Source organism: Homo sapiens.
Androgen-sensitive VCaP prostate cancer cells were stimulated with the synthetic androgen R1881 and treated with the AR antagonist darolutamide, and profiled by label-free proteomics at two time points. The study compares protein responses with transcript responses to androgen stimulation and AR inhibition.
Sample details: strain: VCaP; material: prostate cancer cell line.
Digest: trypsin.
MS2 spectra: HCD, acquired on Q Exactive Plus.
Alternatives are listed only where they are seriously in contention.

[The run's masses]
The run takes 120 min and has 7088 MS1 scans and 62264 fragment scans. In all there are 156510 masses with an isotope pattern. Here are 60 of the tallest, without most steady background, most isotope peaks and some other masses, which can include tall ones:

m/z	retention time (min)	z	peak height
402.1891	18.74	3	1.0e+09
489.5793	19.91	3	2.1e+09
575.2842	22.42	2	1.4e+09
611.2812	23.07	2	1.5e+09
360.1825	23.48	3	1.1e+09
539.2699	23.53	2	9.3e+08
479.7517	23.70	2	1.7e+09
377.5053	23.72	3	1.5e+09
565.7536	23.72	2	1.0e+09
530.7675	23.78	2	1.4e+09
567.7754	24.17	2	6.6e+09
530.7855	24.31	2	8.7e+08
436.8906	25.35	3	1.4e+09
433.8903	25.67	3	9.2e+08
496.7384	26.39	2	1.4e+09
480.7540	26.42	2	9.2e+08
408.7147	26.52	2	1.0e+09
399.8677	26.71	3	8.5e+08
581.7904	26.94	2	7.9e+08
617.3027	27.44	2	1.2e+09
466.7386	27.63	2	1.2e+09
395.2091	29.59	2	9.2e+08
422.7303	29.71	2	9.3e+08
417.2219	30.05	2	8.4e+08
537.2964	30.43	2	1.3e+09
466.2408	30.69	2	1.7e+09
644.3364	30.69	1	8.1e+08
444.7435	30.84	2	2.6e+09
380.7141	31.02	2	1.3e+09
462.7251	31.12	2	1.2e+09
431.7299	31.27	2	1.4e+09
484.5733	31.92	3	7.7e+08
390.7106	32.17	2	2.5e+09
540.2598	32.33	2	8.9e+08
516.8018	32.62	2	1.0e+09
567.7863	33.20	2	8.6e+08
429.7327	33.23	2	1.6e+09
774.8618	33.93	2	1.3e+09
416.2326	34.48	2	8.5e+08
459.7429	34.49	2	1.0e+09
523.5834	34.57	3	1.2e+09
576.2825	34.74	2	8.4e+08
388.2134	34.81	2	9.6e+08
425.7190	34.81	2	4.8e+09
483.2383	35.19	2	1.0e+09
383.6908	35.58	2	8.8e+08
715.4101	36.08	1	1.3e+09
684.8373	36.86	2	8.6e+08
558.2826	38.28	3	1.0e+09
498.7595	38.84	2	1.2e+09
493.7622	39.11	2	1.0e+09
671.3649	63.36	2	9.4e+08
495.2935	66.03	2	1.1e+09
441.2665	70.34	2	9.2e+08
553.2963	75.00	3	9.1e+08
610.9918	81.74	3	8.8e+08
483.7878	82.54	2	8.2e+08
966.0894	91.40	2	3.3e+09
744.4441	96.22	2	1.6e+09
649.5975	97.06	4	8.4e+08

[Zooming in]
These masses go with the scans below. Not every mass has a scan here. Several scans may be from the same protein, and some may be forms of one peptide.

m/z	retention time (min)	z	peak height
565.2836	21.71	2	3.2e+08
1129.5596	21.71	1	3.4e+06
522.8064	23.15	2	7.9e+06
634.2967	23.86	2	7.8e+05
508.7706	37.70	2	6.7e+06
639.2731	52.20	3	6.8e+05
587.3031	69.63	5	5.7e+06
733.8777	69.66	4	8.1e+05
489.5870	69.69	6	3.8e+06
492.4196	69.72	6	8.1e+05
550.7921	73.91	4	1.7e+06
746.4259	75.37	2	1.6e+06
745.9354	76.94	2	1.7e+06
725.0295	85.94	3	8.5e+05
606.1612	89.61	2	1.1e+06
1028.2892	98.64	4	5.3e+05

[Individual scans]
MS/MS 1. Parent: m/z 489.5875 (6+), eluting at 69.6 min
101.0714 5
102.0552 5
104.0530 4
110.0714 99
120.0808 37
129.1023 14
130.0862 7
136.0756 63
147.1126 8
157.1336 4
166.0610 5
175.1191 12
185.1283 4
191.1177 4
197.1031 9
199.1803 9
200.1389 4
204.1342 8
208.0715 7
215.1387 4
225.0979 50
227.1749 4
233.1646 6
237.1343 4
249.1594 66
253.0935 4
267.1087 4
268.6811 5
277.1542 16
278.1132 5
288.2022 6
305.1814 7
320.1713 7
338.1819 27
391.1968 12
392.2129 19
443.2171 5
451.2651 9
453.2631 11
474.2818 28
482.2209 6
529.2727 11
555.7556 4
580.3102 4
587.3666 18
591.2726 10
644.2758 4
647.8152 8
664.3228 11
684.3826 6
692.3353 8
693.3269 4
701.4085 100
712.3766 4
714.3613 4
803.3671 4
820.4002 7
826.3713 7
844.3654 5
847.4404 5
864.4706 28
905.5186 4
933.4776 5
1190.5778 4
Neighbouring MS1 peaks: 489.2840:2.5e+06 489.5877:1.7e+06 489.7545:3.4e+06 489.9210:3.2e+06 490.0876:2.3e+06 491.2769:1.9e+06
Peptide: LSHILEMDHFALVVHEQIQYHSTGK
Confidence: secure
Alternatives: none close
Interpreted peaks:
110.0714: imm(H)
136.0756: imm(Y)
225.0979: internal SH
120.0808: imm(F)
338.1819: b3
392.2129: y4
129.1023: y1-H2O
664.3228: y11++
529.2727: y5
199.1803: internal IL-CO
197.1031: internal SH-CO
451.2651: b4
692.3353: y6
147.1126: y1
647.8152: b11++
204.1342: y2
320.1713: b3-H2O
130.0862: y1-NH3
305.1814: y3
820.4002: y7
443.2171: y11+++
101.0714: imm(Q)
102.0552: imm(E)
933.4776: y8
267.1087: internal HE
227.1749: internal IL
253.0935: internal DH
1190.5778: y10
157.1336: internal AL-CO
104.0530: imm(M)
185.1283: internal AL
803.3671: y7-NH3
237.1343: internal VH

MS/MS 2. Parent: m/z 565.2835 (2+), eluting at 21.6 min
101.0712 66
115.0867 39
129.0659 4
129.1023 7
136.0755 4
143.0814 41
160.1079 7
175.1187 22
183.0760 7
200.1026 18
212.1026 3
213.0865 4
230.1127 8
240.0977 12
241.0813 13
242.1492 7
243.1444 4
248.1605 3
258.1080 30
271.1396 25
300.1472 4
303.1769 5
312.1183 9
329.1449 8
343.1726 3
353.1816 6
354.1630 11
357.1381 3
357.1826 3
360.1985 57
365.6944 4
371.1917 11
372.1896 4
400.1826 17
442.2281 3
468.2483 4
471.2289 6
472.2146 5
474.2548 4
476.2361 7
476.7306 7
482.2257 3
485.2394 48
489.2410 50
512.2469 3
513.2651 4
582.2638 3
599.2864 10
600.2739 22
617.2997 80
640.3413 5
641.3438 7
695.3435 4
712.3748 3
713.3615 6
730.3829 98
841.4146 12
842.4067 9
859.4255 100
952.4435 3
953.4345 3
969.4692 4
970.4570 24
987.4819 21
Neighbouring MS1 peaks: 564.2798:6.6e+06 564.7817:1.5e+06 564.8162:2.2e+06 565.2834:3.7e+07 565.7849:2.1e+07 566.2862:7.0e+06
Peptide: AAQELQEGQR
Confidence: secure
Alternatives: none close
Interpreted peaks:
859.4255: y7
730.3829: y6
617.2997: y5
101.0712: imm(Q)
360.1985: y3
489.2410: y4
485.2394: y8-H2O++
143.0814: b2
115.0867: a2
258.1080: internal QE
271.1396: b3
970.4570: y8-NH3
175.1187: y1
600.2739: y5-NH3
987.4819: y8
200.1026: internal AQ
400.1826: b4
240.0977: internal QE-H2O
841.4146: y7-H2O
371.1917: internal QEL
599.2864: y5-H2O
842.4067: y7-NH3
230.1127: internal QE-CO
329.1449: internal AQE
242.1492: internal LQ
353.1816: internal QEL-H2O
471.2289: y4-H2O
713.3615: y6-NH3
303.1769: y2
472.2146: y4-NH3
372.1896: a4
365.6944: y6++
969.4692: y8-H2O
300.1472: y5-H2O++
513.2651: b5
243.1444: a3
712.3748: y6-H2O
357.1826: y6-NH3++
343.1726: y3-NH3
442.2281: internal AQEL

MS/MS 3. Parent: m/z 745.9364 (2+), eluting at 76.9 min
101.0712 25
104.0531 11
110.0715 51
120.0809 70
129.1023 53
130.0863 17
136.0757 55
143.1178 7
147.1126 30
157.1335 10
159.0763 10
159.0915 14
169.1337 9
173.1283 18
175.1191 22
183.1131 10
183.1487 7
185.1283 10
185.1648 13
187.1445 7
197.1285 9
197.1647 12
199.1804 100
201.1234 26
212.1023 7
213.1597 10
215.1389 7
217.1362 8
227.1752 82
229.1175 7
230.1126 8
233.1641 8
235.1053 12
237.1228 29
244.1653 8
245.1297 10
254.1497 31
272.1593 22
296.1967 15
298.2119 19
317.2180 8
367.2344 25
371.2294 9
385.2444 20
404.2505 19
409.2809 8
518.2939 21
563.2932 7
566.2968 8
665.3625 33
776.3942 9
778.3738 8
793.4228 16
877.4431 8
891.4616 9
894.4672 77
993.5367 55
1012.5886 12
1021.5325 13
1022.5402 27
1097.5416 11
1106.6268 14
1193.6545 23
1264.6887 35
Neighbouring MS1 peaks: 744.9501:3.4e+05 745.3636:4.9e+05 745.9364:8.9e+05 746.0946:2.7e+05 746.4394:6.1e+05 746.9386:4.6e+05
Peptide: ILASLVTQFNSGLK
Confidence: secure
Alternatives: none close
Interpreted peaks:
199.1804: a2
227.1752: b2
894.4672: y8
120.0809: imm(F)
993.5367: y9
129.1023: y1-H2O
1264.6887: y12
665.3625: y6
254.1497: internal LAS-H2O
147.1126: y1
201.1234: internal SL
101.0712: imm(Q)
367.2344: b4-H2O
1193.6545: y11
272.1593: internal LAS
518.2939: y5
385.2444: b4
298.2119: b3
404.2505: y4
173.1283: internal SL-CO
130.0863: y1-NH3
793.4228: y7
1106.6268: y10
185.1648: internal LV-CO
185.1283: internal LA
157.1335: internal LA-CO
213.1597: internal LV
159.0763: internal AS
183.1131: internal SL-H2O
776.3942: y7-NH3
371.2294: internal ASLV
230.1126: internal TQ
877.4431: y8-NH3
317.2180: y3
212.1023: internal TQ-H2O

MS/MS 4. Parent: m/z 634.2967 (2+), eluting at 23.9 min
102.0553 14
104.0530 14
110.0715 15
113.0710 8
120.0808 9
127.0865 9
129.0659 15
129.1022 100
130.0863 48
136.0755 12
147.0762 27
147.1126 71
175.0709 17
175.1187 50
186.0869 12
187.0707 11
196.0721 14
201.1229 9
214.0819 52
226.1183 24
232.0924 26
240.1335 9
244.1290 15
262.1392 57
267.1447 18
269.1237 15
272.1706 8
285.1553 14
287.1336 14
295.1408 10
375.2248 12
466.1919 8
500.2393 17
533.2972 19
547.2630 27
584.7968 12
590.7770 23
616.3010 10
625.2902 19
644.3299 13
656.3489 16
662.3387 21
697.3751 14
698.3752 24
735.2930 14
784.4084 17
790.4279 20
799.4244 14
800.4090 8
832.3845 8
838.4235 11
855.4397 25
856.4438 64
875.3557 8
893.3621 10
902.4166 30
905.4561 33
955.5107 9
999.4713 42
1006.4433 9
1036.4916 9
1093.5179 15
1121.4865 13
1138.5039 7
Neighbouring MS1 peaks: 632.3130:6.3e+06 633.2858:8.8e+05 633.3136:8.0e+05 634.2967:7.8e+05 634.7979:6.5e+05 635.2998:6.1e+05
Peptide: SSGMDKESALDK
Confidence: secure
Alternatives: none close
Interpreted peaks:
129.1022: y1-H2O
147.1126: y1
262.1392: y2
214.0819: b3-H2O
130.0863: y1-NH3
905.4561: y8
147.0762: a2
547.2630: y10++
232.0924: b3
590.7770: y11++
662.3387: y6
790.4279: y7
533.2972: y5
625.2902: parent-H2O++
175.0709: b2
244.1290: y2-H2O
1093.5179: y10
102.0553: imm(E)
104.0530: imm(M)
735.2930: b7
644.3299: y6-H2O
1121.4865: b11
375.2248: y3
893.3621: b9
1006.4433: b10
1036.4916: y9
875.3557: b9-H2O

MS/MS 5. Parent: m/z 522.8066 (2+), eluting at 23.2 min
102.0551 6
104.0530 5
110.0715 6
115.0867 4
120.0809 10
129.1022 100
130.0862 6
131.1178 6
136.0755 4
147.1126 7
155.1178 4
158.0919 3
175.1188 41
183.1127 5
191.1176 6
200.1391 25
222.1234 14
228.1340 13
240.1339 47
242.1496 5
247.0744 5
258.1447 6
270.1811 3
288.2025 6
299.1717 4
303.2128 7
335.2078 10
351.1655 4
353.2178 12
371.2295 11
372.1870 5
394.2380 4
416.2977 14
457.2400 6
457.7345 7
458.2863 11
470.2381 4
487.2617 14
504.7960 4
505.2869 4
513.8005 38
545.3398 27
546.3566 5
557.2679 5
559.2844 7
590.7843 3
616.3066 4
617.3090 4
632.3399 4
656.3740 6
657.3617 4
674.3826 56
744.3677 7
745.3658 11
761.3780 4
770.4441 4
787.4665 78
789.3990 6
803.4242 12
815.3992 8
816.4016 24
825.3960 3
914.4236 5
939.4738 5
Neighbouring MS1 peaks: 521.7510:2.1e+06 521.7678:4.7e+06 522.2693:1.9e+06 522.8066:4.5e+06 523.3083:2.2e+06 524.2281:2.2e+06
Peptide: EKLEELKR
Confidence: probable
Alternatives: none close
Interpreted peaks:
787.4665: y6
674.3826: y5
240.1339: b2-H2O
175.1188: y1
513.8005: parent-H2O++
545.3398: y4
416.2977: y3
353.2178: b3-H2O
458.2863: y7++
371.2295: b3
303.2128: y2
656.3740: y5-H2O
102.0551: a1
258.1447: b2
657.3617: y5-NH3
394.2380: y6++
770.4441: y6-NH3
158.0919: y1-NH3

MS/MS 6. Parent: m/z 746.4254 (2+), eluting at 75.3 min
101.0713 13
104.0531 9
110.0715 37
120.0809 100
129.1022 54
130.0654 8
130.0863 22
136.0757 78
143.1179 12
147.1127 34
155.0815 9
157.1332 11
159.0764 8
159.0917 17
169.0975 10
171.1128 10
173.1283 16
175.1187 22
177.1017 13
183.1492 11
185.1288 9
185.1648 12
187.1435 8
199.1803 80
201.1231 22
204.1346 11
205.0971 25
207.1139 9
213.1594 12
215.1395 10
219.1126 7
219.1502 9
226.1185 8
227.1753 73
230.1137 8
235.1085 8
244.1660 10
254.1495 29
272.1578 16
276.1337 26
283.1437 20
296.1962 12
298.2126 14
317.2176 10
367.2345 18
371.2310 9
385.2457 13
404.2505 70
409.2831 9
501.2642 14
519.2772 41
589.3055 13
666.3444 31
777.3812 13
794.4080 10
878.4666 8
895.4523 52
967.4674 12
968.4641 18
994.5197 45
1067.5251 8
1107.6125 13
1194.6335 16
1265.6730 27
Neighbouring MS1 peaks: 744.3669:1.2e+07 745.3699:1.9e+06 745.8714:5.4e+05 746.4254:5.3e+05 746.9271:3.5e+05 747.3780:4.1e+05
Compared with scan 3, the neutral mass is about 0.98 Da heavier. The peaks in common include scan 3's b2, b3, b4, y1, y3 and y4. Shifted by that mass: that scan's y5 to 519.2772, y6 to 666.3444, y7 to 794.4080, y8 to 895.4523, y9 to 994.5197.
Peptide: ILASLVTQFN(+0.98)SGLK
Confidence: secure
Alternatives: none close
Interpreted peaks:
120.0809: imm(F)
199.1803: a2
227.1753: b2
404.2505: y4
129.1022: y1-H2O
895.4523: y8
994.5197: y9
519.2772: y5
147.1127: y1
666.3444: y6
254.1495: internal LAS-H2O
1265.6730: y12
276.1337: internal QF
201.1231: internal SL
130.0863: y1-NH3
367.2345: b4-H2O
1194.6335: y11
272.1578: internal LAS
173.1283: internal SL-CO
501.2642: y5-H2O
298.2126: b3
385.2457: b4
1107.6125: y10
589.3055: y11-NH3++
101.0713: imm(Q)
777.3812: y7-NH3
185.1648: internal LV-CO
143.1179: internal GL-CO
213.1594: internal LV
157.1332: internal LA-CO
171.1128: internal GL
794.4080: y7
317.2176: y3
371.2310: internal ASLV
185.1288: internal LA
159.0764: internal AS
230.1137: internal TQ

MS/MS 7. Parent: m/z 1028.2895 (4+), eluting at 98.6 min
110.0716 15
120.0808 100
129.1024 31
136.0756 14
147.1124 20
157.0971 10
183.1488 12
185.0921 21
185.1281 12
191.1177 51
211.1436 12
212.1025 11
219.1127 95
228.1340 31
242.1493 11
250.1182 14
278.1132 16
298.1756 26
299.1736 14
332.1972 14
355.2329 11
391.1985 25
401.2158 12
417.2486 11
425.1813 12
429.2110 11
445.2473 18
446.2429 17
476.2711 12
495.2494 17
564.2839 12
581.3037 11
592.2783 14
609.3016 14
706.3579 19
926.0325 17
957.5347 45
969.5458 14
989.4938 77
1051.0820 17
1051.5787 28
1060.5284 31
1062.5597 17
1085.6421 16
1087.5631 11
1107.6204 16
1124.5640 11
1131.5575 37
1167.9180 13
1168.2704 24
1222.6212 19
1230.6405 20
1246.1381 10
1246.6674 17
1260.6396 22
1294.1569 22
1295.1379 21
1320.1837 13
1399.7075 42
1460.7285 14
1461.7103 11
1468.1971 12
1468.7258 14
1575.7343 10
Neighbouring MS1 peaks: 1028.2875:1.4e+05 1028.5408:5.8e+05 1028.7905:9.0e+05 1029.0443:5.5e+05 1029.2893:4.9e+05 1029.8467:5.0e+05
Peptide: FALNYLQLLVHPNPPSVLFGADKDTEVAAPWTEETVK
Confidence: probable
Alternatives: none close
Interpreted peaks:
120.0808: imm(F)
219.1127: b2
989.4938: y8
191.1177: a2
1399.7075: y26++
1131.5575: y10
129.1024: y1-H2O
228.1340: internal LN
1060.5284: y9
391.1985: internal LNY
1294.1569: y24++
185.0921: internal PS
147.1124: y1
1230.6405: y11
706.3579: y6
446.2429: b4
495.2494: y8++
278.1132: internal NY
110.0716: imm(H)
136.0756: imm(Y)
332.1972: b3
250.1182: internal NY-CO
299.1736: internal ALN
592.2783: b5-NH3
1460.7285: y13
609.3016: b5
476.2711: y4
185.1281: internal AL
242.1493: internal LQ
581.3037: a5
429.2110: b4-NH3
417.2486: internal VLFG
212.1025: internal PN
355.2329: internal LQL
1087.5631: y30+++
157.0971: internal PS-CO
1575.7343: y14

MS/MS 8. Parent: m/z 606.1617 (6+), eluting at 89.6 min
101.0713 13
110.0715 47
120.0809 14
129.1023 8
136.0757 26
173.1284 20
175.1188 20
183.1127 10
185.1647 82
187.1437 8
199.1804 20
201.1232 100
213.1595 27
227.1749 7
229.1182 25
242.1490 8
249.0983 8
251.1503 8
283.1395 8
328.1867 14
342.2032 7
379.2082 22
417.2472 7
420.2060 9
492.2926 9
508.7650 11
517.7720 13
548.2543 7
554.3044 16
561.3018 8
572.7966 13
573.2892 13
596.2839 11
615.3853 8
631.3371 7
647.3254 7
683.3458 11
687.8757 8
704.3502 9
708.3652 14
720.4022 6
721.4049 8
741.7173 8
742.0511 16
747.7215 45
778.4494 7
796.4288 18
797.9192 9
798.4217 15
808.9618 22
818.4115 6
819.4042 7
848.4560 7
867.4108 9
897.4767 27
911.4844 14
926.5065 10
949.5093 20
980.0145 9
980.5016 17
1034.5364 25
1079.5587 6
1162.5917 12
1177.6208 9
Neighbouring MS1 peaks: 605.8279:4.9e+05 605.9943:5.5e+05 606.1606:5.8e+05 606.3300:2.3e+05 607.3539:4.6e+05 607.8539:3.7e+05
Peptide: VLDILQHIQTLDPGQHGAVGYLVQHTLEHIER picked at isotope +2
Confidence: probable
Alternatives: none close
Interpreted peaks:
201.1232: internal LD-CO
185.1647: a2
110.0715: imm(H)
747.7215: y20+++
897.4767: y7
213.1595: b2
136.0757: imm(Y)
1034.5364: y8
229.1182: internal LD
379.2082: internal LQH
199.1804: internal IL-CO
175.1188: y1
796.4288: y6
554.3044: y4
798.4217: y13++ isotope
328.1867: b3
911.4844: y16++
101.0713: imm(Q)
572.7966: y9-H2O++
517.7720: y8++
573.2892: y9-NH3++
1162.5917: y9
508.7650: y8-H2O++
683.3458: y5
492.2926: internal ILQH
980.0145: y17++
797.9192: y13++
1177.6208: y31+++
283.1395: internal PGQ
251.1503: internal HI
687.8757: y11++
242.1490: internal LQ
631.3371: y10++
227.1749: internal IL
342.2032: internal LDI
417.2472: y3
548.2543: internal PGQHGA

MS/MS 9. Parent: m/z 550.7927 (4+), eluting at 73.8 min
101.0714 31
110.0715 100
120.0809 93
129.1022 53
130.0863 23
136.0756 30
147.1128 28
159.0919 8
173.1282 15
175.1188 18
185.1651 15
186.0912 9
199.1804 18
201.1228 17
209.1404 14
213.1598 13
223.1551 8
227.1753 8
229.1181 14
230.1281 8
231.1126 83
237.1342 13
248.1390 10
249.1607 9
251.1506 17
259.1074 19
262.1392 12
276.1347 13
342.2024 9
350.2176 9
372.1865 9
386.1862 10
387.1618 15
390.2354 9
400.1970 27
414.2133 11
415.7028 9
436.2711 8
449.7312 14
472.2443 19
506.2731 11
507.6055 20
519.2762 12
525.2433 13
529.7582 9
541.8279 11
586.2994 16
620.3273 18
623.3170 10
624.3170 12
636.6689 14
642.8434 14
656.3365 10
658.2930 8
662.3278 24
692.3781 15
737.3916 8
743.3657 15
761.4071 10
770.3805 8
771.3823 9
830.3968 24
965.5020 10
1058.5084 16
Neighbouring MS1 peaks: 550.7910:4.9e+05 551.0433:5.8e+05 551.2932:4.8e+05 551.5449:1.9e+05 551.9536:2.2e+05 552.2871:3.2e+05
Peptide: QFQYLHVLLDLSSHEKDK
Confidence: secure
Alternatives: none close
Interpreted peaks:
110.0715: imm(H)
120.0809: imm(F)
129.1022: y1-H2O
101.0714: a1
136.0756: imm(Y)
147.1128: y1
400.1970: b6-H2O++
662.3278: b5-H2O
830.3968: y7
130.0863: y1-NH3
507.6055: y13+++
259.1074: b2-NH3
472.2443: y8++
199.1804: internal LL-CO
620.3273: b10-H2O++
201.1228: internal LS
251.1506: internal LH
1058.5084: y9
586.2994: y10++
743.3657: y6
173.1282: internal LS-CO
185.1651: internal VL-CO
692.3781: y12++
387.1618: b3-NH3
449.7312: b7-H2O++
642.8434: y11++
209.1404: internal HV-CO
229.1181: internal LD
276.1347: b2
213.1598: internal VL
237.1342: internal HV
262.1392: y2
519.2762: y4
506.2731: b8-H2O++
414.2133: internal YLH
656.3365: y5
248.1390: a2
390.2354: y3
350.2176: internal LHV
342.2024: internal LLD
415.7028: y7++
372.1865: y6++
529.7582: y9++
223.1551: internal LH-CO
227.1753: internal LL

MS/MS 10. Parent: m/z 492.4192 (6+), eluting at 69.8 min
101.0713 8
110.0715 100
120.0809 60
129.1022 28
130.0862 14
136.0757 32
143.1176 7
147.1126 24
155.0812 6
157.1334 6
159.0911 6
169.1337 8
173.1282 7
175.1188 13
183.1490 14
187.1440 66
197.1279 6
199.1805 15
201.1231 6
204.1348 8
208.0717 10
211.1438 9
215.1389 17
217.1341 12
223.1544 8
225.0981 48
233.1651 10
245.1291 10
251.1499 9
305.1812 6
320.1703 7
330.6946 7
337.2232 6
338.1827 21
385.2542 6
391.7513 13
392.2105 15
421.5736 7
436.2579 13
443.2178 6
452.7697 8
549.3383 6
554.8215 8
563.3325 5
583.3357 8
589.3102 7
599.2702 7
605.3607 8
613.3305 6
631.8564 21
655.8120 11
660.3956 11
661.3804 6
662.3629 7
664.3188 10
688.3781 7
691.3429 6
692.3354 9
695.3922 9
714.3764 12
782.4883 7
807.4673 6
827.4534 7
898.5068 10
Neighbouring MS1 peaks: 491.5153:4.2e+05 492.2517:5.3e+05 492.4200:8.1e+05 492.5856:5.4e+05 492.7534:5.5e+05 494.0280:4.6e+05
Peptide: LSHILEM(+15.99)DHFALVVHEQIQYHSTGK picked at isotope +1
Confidence: probable
Alternatives: none close
Interpreted peaks:
110.0715: imm(H)
120.0809: imm(F)
136.0757: imm(Y)
129.1022: y1-H2O
147.1126: y1
338.1827: b3
392.2105: y4
130.0862: y1-NH3
217.1341: b4-H2O++
655.8120: b11++
664.3188: y11++
692.3354: y6
204.1348: y2
101.0713: imm(Q)
173.1282: a2
320.1703: b3-H2O
201.1231: b2
443.2178: y11+++
305.1812: y3

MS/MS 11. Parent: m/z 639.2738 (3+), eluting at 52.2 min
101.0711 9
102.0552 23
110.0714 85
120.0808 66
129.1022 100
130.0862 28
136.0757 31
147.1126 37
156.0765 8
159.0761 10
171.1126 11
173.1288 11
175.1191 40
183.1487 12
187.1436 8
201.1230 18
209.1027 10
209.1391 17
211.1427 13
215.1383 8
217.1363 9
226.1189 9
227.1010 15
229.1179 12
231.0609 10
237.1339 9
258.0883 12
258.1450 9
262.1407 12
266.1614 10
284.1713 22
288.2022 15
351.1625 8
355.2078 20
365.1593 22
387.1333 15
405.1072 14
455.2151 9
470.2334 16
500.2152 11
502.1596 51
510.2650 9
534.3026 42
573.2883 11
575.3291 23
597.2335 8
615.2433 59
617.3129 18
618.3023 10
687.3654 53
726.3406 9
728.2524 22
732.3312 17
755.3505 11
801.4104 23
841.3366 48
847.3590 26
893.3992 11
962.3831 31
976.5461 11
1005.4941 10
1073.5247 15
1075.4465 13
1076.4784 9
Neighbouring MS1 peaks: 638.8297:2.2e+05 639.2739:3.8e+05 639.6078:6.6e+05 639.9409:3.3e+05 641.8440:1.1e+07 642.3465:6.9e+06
Peptide: LPC(+57.02)EDPELDDDFDAHK
Confidence: secure
Alternatives: none close
Interpreted peaks:
129.1022: y1-H2O
110.0714: imm(H)
120.0808: imm(F)
615.2433: b5
502.1596: internal PC(+57.02)ED
841.3366: b7
147.1126: y1
962.3831: y8
130.0862: y1-NH3
847.3590: y7
102.0552: imm(E)
728.2524: internal PC(+57.02)EDPE
284.1713: y2
355.2078: y3
732.3312: y6
470.2334: y4
387.1333: internal PC(+57.02)E
405.1072: internal C(+57.02)ED
211.1427: b2
183.1487: a2
500.2152: b4
266.1614: y2-H2O
455.2151: internal DPEL
597.2335: b5-H2O

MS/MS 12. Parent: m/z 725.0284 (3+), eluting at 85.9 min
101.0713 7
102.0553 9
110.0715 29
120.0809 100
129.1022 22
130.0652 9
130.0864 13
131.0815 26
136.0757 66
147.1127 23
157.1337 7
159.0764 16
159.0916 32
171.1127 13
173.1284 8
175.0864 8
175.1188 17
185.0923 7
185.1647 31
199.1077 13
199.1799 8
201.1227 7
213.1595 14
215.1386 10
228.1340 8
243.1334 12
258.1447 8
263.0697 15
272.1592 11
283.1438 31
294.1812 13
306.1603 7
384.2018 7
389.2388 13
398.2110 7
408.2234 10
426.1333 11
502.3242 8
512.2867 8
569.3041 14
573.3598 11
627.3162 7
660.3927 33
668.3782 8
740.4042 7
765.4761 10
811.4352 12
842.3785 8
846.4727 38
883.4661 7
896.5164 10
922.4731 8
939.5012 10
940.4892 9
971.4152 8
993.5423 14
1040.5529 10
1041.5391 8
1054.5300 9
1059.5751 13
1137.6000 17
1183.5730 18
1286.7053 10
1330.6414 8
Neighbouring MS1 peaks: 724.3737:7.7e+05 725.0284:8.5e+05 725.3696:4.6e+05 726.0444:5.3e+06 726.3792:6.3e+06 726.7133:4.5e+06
Peptide: M(+15.99)DYYNALNLYMHQVLIR
Confidence: probable
Alternatives: none close
Interpreted peaks:
136.0757: imm(Y)
110.0715: imm(H)
175.1188: y1
263.0697: b2
1059.5751: y8
426.1333: b3
765.4761: y6
896.5164: y7
1286.7053: y10
101.0713: imm(Q)

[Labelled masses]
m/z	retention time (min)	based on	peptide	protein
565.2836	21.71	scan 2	AAQELQEGQR	CBS
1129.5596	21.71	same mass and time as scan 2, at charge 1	AAQELQEGQR	CBS
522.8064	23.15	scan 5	EKLEELKR	-
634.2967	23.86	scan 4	SSGMDKESALDK	ZNF148
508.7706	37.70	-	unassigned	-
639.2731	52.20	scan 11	LPC(+57.02)EDPELDDDFDAHK	KMT2D
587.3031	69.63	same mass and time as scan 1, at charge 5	LSHILEMDHFALVVHEQIQYHSTGK	CBS
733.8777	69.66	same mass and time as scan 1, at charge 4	LSHILEMDHFALVVHEQIQYHSTGK	CBS
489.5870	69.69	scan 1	LSHILEMDHFALVVHEQIQYHSTGK	CBS
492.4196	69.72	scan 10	LSHILEM(+15.99)DHFALVVHEQIQYHSTGK picked at isotope +1	CBS
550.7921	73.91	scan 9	QFQYLHVLLDLSSHEKDK	SYMPK
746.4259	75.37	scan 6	ILASLVTQFN(+0.98)SGLK	SYMPK
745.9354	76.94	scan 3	ILASLVTQFNSGLK	SYMPK
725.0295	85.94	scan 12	M(+15.99)DYYNALNLYMHQVLIR	FBXO21
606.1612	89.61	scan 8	VLDILQHIQTLDPGQHGAVGYLVQHTLEHIER picked at isotope +2	FBXO21
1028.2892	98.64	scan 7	FALNYLQLLVHPNPPSVLFGADKDTEVAAPWTEETVK	SYMPK

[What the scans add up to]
- Scans 1, 2 and 10: 2 peptides of Cystathionine beta-synthase (CBS, P35520). These scans cover residues 360-369 and 499-523 of its 551 residues.
- Scans 3, 6, 7 and 9: 3 peptides of Symplekin (SYMPK, Q92797). These scans cover residues 588-601, 710-727 and 752-788 of its 1274 residues.
- Scans 8 and 12: 2 peptides of F-box only protein 21 (FBXO21, O94952). These scans cover residues 280-296 and 450-481 of its 628 residues.